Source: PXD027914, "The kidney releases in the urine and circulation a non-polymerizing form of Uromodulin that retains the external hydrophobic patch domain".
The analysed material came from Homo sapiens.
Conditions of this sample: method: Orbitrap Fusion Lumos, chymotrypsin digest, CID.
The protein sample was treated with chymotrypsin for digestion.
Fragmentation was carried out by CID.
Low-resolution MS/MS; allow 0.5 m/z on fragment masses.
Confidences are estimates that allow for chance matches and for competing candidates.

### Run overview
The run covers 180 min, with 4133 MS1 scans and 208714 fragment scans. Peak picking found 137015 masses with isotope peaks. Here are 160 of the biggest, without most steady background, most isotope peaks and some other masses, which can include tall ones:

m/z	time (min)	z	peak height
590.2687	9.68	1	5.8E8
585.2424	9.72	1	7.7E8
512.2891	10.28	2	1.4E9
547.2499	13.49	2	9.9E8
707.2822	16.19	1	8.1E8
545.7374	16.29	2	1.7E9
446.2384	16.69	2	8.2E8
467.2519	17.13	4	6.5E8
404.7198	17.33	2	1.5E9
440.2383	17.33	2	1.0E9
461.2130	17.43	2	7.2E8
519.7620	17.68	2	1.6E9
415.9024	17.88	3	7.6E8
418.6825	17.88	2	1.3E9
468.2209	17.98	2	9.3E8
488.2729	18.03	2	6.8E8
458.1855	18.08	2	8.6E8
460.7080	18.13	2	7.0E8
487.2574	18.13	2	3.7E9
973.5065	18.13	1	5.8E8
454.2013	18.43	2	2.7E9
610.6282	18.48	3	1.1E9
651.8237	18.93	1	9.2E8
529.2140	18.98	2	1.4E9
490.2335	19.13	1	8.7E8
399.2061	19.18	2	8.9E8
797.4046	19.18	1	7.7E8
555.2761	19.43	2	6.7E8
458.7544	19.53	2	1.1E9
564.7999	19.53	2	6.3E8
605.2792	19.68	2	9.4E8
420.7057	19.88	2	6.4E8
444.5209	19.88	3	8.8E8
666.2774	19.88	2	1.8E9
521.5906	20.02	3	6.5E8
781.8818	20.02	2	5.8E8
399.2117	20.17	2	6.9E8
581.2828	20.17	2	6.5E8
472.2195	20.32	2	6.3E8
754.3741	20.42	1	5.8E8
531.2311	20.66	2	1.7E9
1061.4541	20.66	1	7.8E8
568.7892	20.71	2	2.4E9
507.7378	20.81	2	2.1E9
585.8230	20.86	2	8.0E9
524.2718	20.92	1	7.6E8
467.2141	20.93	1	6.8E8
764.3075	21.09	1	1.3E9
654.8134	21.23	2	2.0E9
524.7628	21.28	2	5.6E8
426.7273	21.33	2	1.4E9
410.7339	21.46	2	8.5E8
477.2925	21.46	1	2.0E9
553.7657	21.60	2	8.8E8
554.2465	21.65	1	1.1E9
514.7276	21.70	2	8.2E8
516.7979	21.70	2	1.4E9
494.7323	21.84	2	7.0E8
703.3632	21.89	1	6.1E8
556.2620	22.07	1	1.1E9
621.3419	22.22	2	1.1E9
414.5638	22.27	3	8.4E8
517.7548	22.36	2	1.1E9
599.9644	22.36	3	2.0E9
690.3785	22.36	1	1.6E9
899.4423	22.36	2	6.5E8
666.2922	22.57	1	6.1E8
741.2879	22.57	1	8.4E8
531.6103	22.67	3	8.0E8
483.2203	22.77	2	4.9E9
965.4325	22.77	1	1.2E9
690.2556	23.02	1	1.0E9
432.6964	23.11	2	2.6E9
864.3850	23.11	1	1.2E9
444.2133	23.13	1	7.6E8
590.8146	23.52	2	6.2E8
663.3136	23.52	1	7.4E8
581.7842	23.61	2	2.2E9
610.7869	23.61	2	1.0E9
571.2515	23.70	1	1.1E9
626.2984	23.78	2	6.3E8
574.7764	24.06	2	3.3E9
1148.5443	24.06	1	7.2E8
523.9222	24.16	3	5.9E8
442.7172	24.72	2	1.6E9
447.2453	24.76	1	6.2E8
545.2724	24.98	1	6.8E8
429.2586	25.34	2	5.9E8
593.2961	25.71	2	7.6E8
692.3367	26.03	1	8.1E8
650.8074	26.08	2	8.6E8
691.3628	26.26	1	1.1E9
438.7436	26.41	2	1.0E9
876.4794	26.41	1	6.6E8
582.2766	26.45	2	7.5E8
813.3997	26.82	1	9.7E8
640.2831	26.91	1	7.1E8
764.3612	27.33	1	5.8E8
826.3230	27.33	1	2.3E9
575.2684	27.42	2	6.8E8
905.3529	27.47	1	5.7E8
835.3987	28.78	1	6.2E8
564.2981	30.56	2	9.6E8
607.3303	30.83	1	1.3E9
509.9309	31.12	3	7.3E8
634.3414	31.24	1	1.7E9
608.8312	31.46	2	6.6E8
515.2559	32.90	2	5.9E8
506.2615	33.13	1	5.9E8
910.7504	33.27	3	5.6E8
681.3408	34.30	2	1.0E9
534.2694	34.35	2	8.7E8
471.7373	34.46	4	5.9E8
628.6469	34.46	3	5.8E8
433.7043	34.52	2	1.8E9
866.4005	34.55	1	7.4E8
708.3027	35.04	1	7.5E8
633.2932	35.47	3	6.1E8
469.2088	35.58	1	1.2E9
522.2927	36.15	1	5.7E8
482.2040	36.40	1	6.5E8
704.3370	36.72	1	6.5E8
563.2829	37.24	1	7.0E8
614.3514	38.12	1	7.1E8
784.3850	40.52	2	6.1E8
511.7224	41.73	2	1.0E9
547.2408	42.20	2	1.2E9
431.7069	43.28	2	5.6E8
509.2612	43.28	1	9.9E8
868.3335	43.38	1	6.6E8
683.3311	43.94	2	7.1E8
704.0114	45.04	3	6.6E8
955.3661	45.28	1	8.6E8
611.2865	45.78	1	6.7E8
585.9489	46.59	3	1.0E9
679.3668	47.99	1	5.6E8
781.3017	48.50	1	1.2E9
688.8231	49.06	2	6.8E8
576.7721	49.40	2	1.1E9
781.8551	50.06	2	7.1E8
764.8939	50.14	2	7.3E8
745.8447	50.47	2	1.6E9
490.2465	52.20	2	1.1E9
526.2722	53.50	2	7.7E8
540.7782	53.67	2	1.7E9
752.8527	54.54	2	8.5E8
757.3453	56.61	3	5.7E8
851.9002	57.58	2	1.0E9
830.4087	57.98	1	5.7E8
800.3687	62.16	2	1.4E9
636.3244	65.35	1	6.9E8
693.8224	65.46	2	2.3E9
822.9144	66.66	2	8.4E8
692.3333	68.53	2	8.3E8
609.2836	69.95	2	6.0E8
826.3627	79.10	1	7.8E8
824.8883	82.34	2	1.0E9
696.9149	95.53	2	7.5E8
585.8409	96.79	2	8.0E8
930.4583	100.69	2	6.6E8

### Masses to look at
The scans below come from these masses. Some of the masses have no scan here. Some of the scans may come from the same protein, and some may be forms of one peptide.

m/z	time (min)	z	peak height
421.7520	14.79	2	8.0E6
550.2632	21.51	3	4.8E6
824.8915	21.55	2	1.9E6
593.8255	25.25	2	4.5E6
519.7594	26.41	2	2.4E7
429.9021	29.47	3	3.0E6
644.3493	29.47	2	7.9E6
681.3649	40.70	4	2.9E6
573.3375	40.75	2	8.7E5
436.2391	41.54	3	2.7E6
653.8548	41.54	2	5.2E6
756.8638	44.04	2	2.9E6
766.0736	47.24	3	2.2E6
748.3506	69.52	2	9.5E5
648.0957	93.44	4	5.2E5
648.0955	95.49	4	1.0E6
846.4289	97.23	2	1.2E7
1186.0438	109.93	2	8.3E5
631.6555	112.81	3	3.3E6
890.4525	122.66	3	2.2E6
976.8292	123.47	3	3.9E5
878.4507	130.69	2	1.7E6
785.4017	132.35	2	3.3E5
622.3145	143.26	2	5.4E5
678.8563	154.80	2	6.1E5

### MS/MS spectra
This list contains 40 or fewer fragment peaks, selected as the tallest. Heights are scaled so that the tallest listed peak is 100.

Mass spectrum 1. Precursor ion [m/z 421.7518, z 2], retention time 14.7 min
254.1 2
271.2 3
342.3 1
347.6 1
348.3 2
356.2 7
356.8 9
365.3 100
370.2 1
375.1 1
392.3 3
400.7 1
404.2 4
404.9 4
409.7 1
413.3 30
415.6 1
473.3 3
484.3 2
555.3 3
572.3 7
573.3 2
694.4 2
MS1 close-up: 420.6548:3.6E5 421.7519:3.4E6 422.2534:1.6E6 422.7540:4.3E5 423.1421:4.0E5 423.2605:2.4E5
Top hit: NRVNARL
How sure: very strong, 99%
Assignments: 572.3 [y5] | 473.3 [y4] | 254.1 [b2-NH3] | 694.4 [b6-NH3] | 484.3 [b4] | 573.3 [y5 isotope]

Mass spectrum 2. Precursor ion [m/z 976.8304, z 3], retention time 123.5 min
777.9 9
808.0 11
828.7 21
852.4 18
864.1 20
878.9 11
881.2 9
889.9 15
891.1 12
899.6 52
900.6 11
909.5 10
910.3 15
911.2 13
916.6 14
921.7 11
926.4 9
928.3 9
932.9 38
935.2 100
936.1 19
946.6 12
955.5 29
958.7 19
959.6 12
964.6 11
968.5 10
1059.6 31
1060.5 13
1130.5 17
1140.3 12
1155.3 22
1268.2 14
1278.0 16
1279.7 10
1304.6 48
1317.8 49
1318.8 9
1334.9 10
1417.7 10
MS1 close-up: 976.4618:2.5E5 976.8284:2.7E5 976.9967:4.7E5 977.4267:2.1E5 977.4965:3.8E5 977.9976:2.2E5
Top hit: DFPAAGSAARRDVQNVAAAPELAM[+15.9949]GALEL via the M+1 peak
How sure: weak, 60%
Assignments: 935.2 [b19^2] | 899.6 [b18^2] | 932.9 [b28^3] | 1059.6 [y10] | 828.7 [b16^2 or b25^3] | 864.1 [b17^2] | 1130.5 [y11] | 1278.0 [b26^2] | 1060.5 [y10 isotope] | 1140.3 [b23^2]

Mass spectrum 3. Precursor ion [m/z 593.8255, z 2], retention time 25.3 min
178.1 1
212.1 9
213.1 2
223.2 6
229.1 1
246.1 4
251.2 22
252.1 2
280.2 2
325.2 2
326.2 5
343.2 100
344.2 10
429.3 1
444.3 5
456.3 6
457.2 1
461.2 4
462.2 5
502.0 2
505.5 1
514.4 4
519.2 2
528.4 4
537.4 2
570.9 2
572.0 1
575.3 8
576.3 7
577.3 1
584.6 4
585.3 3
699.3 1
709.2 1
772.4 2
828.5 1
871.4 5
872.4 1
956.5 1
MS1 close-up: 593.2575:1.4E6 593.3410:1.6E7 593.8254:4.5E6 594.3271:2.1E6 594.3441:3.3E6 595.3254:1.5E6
Top hit: ALDDRKEGAVL
How sure: strong, 90%
Assignments: 444.3 [y8^2] | 772.4 [y7] | 502.0 [y9^2] | 828.5 [b7] | 699.3 [b6] | 956.5 [b9]

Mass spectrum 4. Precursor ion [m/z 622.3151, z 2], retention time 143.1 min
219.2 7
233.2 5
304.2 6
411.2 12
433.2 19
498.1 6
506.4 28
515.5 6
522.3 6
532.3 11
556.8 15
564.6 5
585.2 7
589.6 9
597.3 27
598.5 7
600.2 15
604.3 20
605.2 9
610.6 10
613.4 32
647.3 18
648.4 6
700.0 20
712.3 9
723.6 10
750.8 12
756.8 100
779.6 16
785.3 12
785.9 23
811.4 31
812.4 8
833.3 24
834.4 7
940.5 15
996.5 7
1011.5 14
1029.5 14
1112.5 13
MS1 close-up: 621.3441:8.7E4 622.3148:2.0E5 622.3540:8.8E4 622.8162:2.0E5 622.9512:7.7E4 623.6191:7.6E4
Top hit: DVPVWDVEATL
How sure: very strong, 99%
Assignments: 613.4 [prec-H2O^2] | 811.4 [b7] | 597.3 [b5] | 833.3 [y7] | 433.2 [y4] | 647.3 [y6] | 940.5 [b8] | 1011.5 [b9] | 1029.5 [y9] | 1112.5 [b10] | 411.2 [b4] | 532.3 [y5] | 712.3 [b6] | 812.4 [b7 isotope] | 834.4 [y7 isotope] | 598.5 [b5 isotope] | 304.2 [y3] | 648.4 [y6 isotope] | 233.2 [y2]

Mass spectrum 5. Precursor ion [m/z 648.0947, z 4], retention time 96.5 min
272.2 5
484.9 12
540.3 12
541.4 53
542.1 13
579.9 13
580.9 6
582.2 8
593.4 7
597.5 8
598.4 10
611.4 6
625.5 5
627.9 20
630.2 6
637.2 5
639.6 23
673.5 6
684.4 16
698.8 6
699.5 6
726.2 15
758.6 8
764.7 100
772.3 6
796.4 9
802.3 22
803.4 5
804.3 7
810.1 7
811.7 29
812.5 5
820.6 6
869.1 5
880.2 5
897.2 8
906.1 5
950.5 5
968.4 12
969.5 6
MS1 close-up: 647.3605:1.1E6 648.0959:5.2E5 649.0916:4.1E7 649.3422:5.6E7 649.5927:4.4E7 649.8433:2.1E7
Top hit: ARLAGAPSEDPQFPKVQWPPREL
How sure: strong, 90%
Assignments: 541.4 [y13^3] | 811.7 [y13^2] | 684.4 [y17^3] | 579.9 [y14^3] | 968.4 [b10] | 484.9 [b10^2] | 540.3 [b6] | 598.4 [b17^3] | 597.5 [b12^2] | 897.2 [b17^2] | 593.4 [y5-H2O] | 969.5 [b10 isotope] | 611.4 [y5] | 698.8 [y11^2] | 625.5 [y10^2] | 869.1 [y14^2] | 950.5 [b10-H2O]

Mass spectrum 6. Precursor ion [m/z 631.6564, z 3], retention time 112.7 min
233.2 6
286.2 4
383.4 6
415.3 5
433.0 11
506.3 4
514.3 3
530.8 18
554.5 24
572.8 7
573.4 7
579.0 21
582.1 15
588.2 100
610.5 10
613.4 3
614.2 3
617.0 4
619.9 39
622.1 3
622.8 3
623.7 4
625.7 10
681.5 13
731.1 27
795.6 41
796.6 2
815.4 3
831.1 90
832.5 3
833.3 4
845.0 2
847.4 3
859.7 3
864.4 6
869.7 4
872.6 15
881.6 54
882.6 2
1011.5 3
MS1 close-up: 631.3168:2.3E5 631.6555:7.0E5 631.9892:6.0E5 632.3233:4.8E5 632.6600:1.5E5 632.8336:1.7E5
Top hit: HNERLDVPVWDVEATL
How sure: very strong, 99%
Assignments: 588.2 [b15^3] | 831.1 [b14^2] | 881.6 [b15^2] | 795.6 [b13^2] | 731.1 [b12^2] | 554.5 [b14^3] | 530.8 [b9^2 or b13^3] | 582.1 [b15-H2O^3] | 872.6 [b15-H2O^2] | 681.5 [b11^2] | 433.0 [b7^2 or y4] | 625.7 [prec-H2O^3] | 864.4 [b7] | 233.2 [y2] | 383.4 [b6^2] | 415.3 [y4-H2O] | 286.2 [y3-H2O] | 623.7 [b10^2] | 833.3 [y7] | 1011.5 [y9-H2O] | 815.4 [y7-H2O] | 847.4 [b7-NH3] | 514.3 [y5-H2O]

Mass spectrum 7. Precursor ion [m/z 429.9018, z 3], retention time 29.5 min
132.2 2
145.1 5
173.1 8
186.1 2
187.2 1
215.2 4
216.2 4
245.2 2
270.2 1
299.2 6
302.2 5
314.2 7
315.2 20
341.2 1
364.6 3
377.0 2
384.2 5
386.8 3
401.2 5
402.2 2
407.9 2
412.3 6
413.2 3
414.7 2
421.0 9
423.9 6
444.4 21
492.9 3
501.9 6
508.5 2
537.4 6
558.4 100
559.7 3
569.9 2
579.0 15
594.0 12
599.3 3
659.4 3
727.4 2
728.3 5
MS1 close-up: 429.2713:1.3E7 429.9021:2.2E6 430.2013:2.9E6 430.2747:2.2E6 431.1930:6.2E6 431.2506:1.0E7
Top hit: TALDDRKEGAVL
How sure: very strong, 99%
Assignments: 558.4 [y10^2] | 444.4 [y8^2] | 579.0 [b11^2] | 594.0 [y11^2] | 173.1 [b2] | 501.9 [y9^2] | 145.1 [a2] | 401.2 [b4] | 302.2 [y3] | 386.8 [y7^2] | 132.2 [y1] | 402.2 [b4 isotope]

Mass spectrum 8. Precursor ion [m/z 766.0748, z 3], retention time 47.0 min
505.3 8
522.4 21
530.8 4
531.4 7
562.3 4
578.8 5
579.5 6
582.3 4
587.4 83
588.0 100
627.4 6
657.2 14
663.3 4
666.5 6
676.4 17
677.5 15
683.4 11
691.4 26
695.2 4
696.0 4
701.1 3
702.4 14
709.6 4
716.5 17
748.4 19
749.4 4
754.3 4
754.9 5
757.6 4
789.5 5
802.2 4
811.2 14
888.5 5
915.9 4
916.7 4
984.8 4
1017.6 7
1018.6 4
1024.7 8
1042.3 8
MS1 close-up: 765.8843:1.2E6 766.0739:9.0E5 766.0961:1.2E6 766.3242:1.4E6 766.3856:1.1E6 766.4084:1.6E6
Top hit: NVDHSQEAAKAKEVLPAIRGY
How sure: strong, 90%
Assignments: 676.4 [y6] | 811.2 [b15^2] | 1042.3 [y19^2] | 1017.6 [y9] | 579.5 [y5] | 888.5 [y8] | 789.5 [y7] | 562.3 [y5-NH3] | 663.3 [b6-H2O] | 1018.6 [y9 isotope]

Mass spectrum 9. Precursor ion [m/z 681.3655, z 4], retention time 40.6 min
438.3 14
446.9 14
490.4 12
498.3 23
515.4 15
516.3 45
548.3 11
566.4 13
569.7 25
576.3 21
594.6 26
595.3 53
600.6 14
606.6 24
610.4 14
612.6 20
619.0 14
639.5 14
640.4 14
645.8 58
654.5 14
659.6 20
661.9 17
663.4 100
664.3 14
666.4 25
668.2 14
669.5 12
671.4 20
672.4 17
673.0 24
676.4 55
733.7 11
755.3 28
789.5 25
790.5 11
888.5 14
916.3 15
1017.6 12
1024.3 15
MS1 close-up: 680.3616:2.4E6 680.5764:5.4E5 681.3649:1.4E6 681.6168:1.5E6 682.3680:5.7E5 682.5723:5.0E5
Compared with scan 8, the neutral mass is about 426.23 Da heavier. Recurring here: scan 8's y6, y8 and y9. Moved by the same mass, divided by the ion's charge: that scan's b15^2 to 1024.3 (b19^2 here).
Top hit: AARQNVDHSQEAAKAKEVLPAIRGY
How sure: strong, 90%
Assignments: 645.8 [b18^3 or b12-H2O^2] | 676.4 [y6] | 755.3 [b7] | 789.5 [y7 or b15^2] | 673.0 [y12^2] | 916.3 [y17^2] | 1024.3 [b19^2] | 654.5 [b12^2] | 619.0 [b11^2] | 888.5 [y8] | 446.9 [b8^2] | 1017.6 [y9]

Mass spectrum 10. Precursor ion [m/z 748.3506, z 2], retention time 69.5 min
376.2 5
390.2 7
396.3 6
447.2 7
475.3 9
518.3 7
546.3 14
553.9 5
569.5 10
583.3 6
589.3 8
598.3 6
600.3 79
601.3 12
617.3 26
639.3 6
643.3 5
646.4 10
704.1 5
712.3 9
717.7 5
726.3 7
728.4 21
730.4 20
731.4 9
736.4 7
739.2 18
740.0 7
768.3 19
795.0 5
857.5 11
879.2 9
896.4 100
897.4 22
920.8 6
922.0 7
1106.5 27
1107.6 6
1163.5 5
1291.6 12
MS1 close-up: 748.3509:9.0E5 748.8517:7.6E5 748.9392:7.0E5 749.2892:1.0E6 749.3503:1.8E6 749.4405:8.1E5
Top hit: [-17.0265]-QRNEQEQPLGQW
How sure: very strong, 99%
Assignments: 896.4 [b7] | 600.3 [y5] | 1106.5 [b9] | 897.4 [b7 isotope] | 728.4 [y6] | 768.3 [b6] | 739.2 [prec-H2O^2] | 601.3 [y5 isotope] | 1291.6 [b11] | 857.5 [y7] | 646.4 [b11^2] | 390.2 [y3] | 1107.6 [b9 isotope] | 639.3 [b5] | 583.3 [y5-NH3] | 553.9 [b9^2] | 1163.5 [b10]

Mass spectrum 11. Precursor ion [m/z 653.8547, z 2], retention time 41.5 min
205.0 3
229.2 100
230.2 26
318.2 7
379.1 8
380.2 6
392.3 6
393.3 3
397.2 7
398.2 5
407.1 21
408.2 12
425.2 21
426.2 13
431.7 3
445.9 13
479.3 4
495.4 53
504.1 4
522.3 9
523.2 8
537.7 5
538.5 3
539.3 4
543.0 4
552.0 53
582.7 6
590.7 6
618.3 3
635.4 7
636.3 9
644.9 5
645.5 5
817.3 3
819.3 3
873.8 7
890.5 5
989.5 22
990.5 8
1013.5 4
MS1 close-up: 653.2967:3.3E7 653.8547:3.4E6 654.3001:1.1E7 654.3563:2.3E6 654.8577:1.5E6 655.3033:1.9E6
Top hit: HRVGSPNAAVLW
How sure: very strong, 99%
Assignments: 552.0 [b11^2] | 495.4 [b10^2] | 989.5 [b10] | 445.9 [b9^2] | 990.5 [b10 isotope] | 318.2 [y2] | 890.5 [b9] | 644.9 [prec-H2O^2] | 1013.5 [y10] | 205.0 [y1] | 819.3 [b8]

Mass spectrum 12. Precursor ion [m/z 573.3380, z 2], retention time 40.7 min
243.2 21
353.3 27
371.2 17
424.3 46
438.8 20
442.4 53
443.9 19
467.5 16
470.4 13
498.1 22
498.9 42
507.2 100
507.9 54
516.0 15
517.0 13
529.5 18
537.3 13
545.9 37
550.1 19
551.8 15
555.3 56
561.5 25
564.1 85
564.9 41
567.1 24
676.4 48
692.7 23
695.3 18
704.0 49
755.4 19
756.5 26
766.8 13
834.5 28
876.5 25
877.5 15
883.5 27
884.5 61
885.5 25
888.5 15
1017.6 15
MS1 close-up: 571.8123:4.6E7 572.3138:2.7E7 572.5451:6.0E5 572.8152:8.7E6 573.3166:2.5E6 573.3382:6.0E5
Compared with scan 8, this peptide measures about 1150.54 Da lighter. The peaks in common include scan 8's y6, y8 and y9.
Top hit: KEVLPAIRGY
How sure: very strong, 98%
Assignments: 564.1 [prec-H2O^2] | 507.9 [y4] | 676.4 [y6] | 567.1 [b5] | 550.1 [b5-NH3] | 1017.6 [y9] | 888.5 [y8]

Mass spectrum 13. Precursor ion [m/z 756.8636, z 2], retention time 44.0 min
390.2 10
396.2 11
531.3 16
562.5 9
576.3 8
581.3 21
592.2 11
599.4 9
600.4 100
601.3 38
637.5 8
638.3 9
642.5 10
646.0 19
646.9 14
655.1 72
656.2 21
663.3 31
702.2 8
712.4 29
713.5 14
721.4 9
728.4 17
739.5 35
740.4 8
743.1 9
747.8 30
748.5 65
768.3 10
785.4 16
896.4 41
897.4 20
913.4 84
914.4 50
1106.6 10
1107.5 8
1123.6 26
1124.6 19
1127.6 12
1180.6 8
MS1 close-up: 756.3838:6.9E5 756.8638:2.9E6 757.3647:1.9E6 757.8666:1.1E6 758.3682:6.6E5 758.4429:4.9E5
Against scan 10, the neutral mass is about 17.03 Da heavier. Recurring here: that scan's y3, y5 and y6. Shifted by that mass, divided by the ion's charge: that scan's b6 to 785.4, b7 to 913.4, b9 to 1123.6, b9^2 to 562.5, b10 to 1180.6.
Top hit: QRNEQEQPLGQW
How sure: very strong, 99%
Assignments: 600.4 [y5] | 913.4 [b7] | 655.1 [b11^2] | 914.4 [b7 isotope] | 896.4 [b7-NH3] | 601.3 [y5 isotope] | 747.8 [prec-H2O^2] | 1123.6 [b9] | 897.4 [b7-NH3 isotope] | 1124.6 [b9 isotope] | 728.4 [y6] | 785.4 [b6] | 1106.6 [b9-NH3] | 768.3 [b6-NH3] | 390.2 [y3] | 562.5 [b9^2] | 638.3 [b5-H2O] | 1180.6 [b10] | 1107.5 [b9-NH3 isotope]

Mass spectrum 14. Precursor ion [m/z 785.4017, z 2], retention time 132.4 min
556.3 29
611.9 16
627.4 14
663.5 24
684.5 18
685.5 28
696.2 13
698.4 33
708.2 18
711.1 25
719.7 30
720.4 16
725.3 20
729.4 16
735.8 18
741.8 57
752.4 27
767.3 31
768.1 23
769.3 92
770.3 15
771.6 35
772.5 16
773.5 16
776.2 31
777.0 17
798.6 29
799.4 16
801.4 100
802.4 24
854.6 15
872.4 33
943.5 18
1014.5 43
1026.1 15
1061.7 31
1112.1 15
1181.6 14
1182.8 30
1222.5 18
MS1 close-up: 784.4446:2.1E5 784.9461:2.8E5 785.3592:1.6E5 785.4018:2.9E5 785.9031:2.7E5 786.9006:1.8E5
Top hit: DVQNVAAAPELAMGAL
How sure: strong, 90%
Assignments: 801.4 [y8] | 769.3 [b8] | 1014.5 [y11] | 872.4 [y9] | 698.4 [b7] | 776.2 [prec-H2O^2] | 556.3 [b5] | 752.4 [b8-NH3] | 802.4 [y8 isotope] | 943.5 [y10] | 770.3 [b8 isotope] | 627.4 [b6]

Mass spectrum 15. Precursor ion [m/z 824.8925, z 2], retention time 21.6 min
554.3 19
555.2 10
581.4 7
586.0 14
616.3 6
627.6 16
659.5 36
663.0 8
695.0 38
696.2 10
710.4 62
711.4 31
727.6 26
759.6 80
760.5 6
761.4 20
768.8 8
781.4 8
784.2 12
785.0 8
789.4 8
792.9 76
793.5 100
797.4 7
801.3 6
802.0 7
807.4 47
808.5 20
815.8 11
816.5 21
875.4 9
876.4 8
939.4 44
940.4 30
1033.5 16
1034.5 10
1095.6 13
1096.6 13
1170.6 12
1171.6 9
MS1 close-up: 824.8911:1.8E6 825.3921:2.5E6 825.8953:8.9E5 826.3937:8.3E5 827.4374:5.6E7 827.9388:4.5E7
Top hit: RAAPGQEPPEHM[+15.9949]AEL
How sure: very strong, 99%
Assignments: 759.6 [b14^2] | 710.4 [b7] | 807.4 [b8] | 939.4 [y8] | 695.0 [b13^2] | 659.5 [b12^2] | 711.4 [b7 isotope] | 940.4 [y8 isotope] | 808.5 [b8 isotope] | 1033.5 [b10] | 627.6 [y11^2] | 586.0 [b11^2] | 1170.6 [b11] | 815.8 [prec-H2O^2] | 1034.5 [b10 isotope] | 1171.6 [b11 isotope] | 789.4 [b8-H2O] | 581.4 [b6] | 616.3 [y5]

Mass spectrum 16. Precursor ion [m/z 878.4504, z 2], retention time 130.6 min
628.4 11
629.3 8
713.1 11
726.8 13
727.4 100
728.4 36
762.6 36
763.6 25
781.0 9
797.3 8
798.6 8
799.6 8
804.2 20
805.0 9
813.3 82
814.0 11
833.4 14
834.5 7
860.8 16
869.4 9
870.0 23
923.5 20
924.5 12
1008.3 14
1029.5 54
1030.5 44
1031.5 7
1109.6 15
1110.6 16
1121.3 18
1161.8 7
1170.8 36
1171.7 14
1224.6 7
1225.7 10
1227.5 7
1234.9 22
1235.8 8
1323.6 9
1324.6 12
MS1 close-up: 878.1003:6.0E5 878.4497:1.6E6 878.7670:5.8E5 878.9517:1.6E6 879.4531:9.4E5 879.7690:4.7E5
Compared with scan 6, the neutral mass is about 137.06 Da lighter. Shared peaks include scan 6's y7. Shifted by that mass, divided by the ion's charge: scan 6's b7 to 727.4 (b6 here), b14^2 to 762.6 (b13^2 here), b15^2 to 813.3 (b14^2 here).
Top hit: NERLDVPVWDVEATL
How sure: very strong, 99%
Assignments: 727.4 [b6] | 813.3 [b14^2] | 1029.5 [y9] | 1030.5 [y9 isotope] | 728.4 [b6 isotope] | 762.6 [b13^2] | 923.5 [b8] | 1110.6 [y10-H2O] | 1109.6 [b9] | 833.4 [y7] | 924.5 [b8 isotope] | 628.4 [b5] | 1225.7 [y11-H2O] | 869.4 [prec-H2O^2] | 1323.6 [b11] | 1224.6 [b10] | 834.5 [y7 isotope]

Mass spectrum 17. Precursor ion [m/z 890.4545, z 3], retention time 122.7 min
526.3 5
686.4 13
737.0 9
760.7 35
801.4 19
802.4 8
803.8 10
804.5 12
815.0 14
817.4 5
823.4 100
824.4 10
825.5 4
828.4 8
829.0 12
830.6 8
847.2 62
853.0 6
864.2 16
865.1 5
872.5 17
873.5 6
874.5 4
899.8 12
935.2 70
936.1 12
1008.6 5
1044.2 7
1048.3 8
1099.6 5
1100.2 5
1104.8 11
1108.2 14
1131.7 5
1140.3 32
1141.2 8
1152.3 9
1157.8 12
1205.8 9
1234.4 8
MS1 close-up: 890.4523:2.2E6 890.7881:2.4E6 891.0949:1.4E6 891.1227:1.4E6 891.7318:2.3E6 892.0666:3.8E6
Top hit: DFPAAGSAARRDVQNVAAAPELAMGAL
How sure: strong, 90%
Assignments: 823.4 [b25^3] | 935.2 [b19^2] | 847.2 [b26^3] | 760.7 [b23^3] | 1140.3 [b23^2] | 801.4 [y8] | 872.5 [y9] | 864.2 [b17^2] | 686.4 [y7-H2O] | 899.8 [b18^2] | 1104.8 [b22^2] | 737.0 [b22^3] | 1205.8 [b24^2] | 1048.3 [b21^2] | 802.4 [y8 isotope] | 828.4 [b16^2] | 1234.4 [b25^2] | 873.5 [y9 isotope]

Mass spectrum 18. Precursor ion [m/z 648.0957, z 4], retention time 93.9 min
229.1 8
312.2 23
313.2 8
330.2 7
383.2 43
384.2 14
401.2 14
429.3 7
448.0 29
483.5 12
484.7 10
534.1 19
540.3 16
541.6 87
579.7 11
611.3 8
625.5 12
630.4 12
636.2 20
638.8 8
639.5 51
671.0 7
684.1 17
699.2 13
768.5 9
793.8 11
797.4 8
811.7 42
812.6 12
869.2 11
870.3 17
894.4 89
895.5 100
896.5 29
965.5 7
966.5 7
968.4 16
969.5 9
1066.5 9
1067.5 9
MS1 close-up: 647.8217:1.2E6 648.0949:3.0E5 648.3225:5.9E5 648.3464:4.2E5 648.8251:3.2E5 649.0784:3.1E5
The same precursor as scan 5, but 3 min earlier. Recurring here: scan 5's y5, y10^2, y11^2, y13^2, y13^3, y14^2, y14^3 and y17^3.
Top hit: ARLAGAPSEDPQFPKVQWPPREL
How sure: strong, 90%
Assignments: 541.6 [y13^3] | 811.7 [y13^2] | 684.1 [y17^3] | 968.4 [b10] | 540.3 [b6] | 699.2 [y11^2] | 625.5 [y10^2] | 579.7 [y14^3] | 869.2 [y14^2] | 969.5 [b10 isotope] | 611.3 [y5] | 797.4 [y6] | 671.0 [b13^2]

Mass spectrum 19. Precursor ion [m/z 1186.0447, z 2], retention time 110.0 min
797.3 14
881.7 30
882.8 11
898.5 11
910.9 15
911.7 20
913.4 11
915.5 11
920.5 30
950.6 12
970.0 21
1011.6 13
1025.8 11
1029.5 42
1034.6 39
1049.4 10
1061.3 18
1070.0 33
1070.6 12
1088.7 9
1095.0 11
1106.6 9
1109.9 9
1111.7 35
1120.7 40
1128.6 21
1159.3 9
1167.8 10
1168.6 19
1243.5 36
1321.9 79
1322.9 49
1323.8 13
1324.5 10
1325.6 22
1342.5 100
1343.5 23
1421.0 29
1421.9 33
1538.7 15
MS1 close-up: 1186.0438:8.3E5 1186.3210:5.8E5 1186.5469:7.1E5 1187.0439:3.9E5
Relative to scan 6, the neutral mass is about 478.13 Da heavier. Moved by the same mass, divided by the ion's charge: that scan's b7 to 1342.5 (b11 here), b11^2 to 920.5 (b15^2 here), b12^2 to 970.0 (b16^2 here), b13^2 to 1034.6 (b17^2 here), b14^2 to 1070.0 (b18^2 here).
Top hit: C[+57.0215]SAC[+57.0215]HNERLDVPVWDVEATL
How sure: strong, 90%
Assignments: 1342.5 [b11] | 1029.5 [y9] | 1120.7 [b19^2] | 1034.6 [b17^2] | 1243.5 [b10 or y11] | 1070.0 [b18^2] | 920.5 [b15^2] | 1343.5 [b11 isotope] | 1325.6 [b11-NH3] | 1128.6 [y10] | 970.0 [b16^2] | 1538.7 [b13] | 1324.5 [b11-H2O]

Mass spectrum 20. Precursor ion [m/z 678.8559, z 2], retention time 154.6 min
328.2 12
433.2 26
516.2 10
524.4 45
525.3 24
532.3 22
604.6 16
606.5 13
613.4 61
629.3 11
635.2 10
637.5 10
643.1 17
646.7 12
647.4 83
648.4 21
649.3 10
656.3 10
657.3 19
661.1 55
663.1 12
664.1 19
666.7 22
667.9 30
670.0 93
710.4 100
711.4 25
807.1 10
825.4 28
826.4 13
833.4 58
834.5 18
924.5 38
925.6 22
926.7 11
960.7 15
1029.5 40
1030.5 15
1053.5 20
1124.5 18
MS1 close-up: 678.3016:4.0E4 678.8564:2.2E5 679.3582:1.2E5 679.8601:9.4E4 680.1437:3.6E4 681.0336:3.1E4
Compared with scan 4, this peptide measures about 113.08 Da heavier. The peaks in common include scan 4's y4, y5, y6, y7 and y9. Moved by the same mass: that scan's b4 to 524.4 (b5 here), b5 to 710.4 (b6 here), b6 to 825.4 (b7 here), b7 to 924.5 (b8 here), b8 to 1053.5 (b9 here).
Top hit: LDVPVWDVEATL
How sure: very strong, 99%
Assignments: 710.4 [b6] | 670.0 [prec-H2O^2] | 647.4 [y6] | 833.4 [y7] | 524.4 [b5] | 1029.5 [y9] | 924.5 [b8] | 825.4 [b7] | 433.2 [y4] | 711.4 [b6 isotope] | 532.3 [y5] | 925.6 [b8 isotope] | 648.4 [y6 isotope] | 1053.5 [b9] | 834.5 [y7 isotope] | 1124.5 [b10] | 1030.5 [y9 isotope] | 826.4 [b7 isotope] | 328.2 [b3] | 629.3 [y6-H2O]

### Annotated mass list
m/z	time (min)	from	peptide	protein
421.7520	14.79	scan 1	NRVNARL	QSOX1
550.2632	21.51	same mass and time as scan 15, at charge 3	RAAPGQEPPEHM[+15.9949]AEL	QSOX1
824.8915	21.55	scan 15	RAAPGQEPPEHM[+15.9949]AEL	QSOX1
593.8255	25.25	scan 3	ALDDRKEGAVL	QSOX1
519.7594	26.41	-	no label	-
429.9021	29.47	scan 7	TALDDRKEGAVL	QSOX1
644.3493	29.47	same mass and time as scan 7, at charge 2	TALDDRKEGAVL	QSOX1
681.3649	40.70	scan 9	AARQNVDHSQEAAKAKEVLPAIRGY	QSOX1
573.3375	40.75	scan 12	KEVLPAIRGY	QSOX1
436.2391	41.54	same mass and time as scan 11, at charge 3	HRVGSPNAAVLW	QSOX1
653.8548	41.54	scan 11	HRVGSPNAAVLW	QSOX1
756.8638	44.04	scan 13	QRNEQEQPLGQW	QSOX1
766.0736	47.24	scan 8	NVDHSQEAAKAKEVLPAIRGY	QSOX1
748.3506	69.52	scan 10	[-17.0265]-QRNEQEQPLGQW	QSOX1
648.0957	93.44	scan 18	ARLAGAPSEDPQFPKVQWPPREL	QSOX1
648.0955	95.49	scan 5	ARLAGAPSEDPQFPKVQWPPREL	QSOX1
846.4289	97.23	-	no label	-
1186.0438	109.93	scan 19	C[+57.0215]SAC[+57.0215]HNERLDVPVWDVEATL	QSOX1
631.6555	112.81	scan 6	HNERLDVPVWDVEATL	QSOX1
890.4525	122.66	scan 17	DFPAAGSAARRDVQNVAAAPELAMGAL	QSOX1
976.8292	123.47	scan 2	DFPAAGSAARRDVQNVAAAPELAM[+15.9949]GALEL via the M+1 peak (uncertain)	QSOX1, if the peptide is right
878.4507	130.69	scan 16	NERLDVPVWDVEATL	QSOX1
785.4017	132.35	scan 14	DVQNVAAAPELAMGAL	QSOX1
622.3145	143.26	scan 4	DVPVWDVEATL	QSOX1
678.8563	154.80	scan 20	LDVPVWDVEATL	QSOX1

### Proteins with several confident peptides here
- Scans 1, 3, 4, 5, 6, 7, 8, 9, 10, 11, 12, 13, 14, 15, 16, 17, 18, 19 and 20: 17 peptides of Sulfhydryl oxidase 1 (QSOX1, O00391). These scans cover residues 373-384, 418-442, 465-476, 482-528, 543-569 and 614-640 of its 747 residues. Scan 2 may belong here too.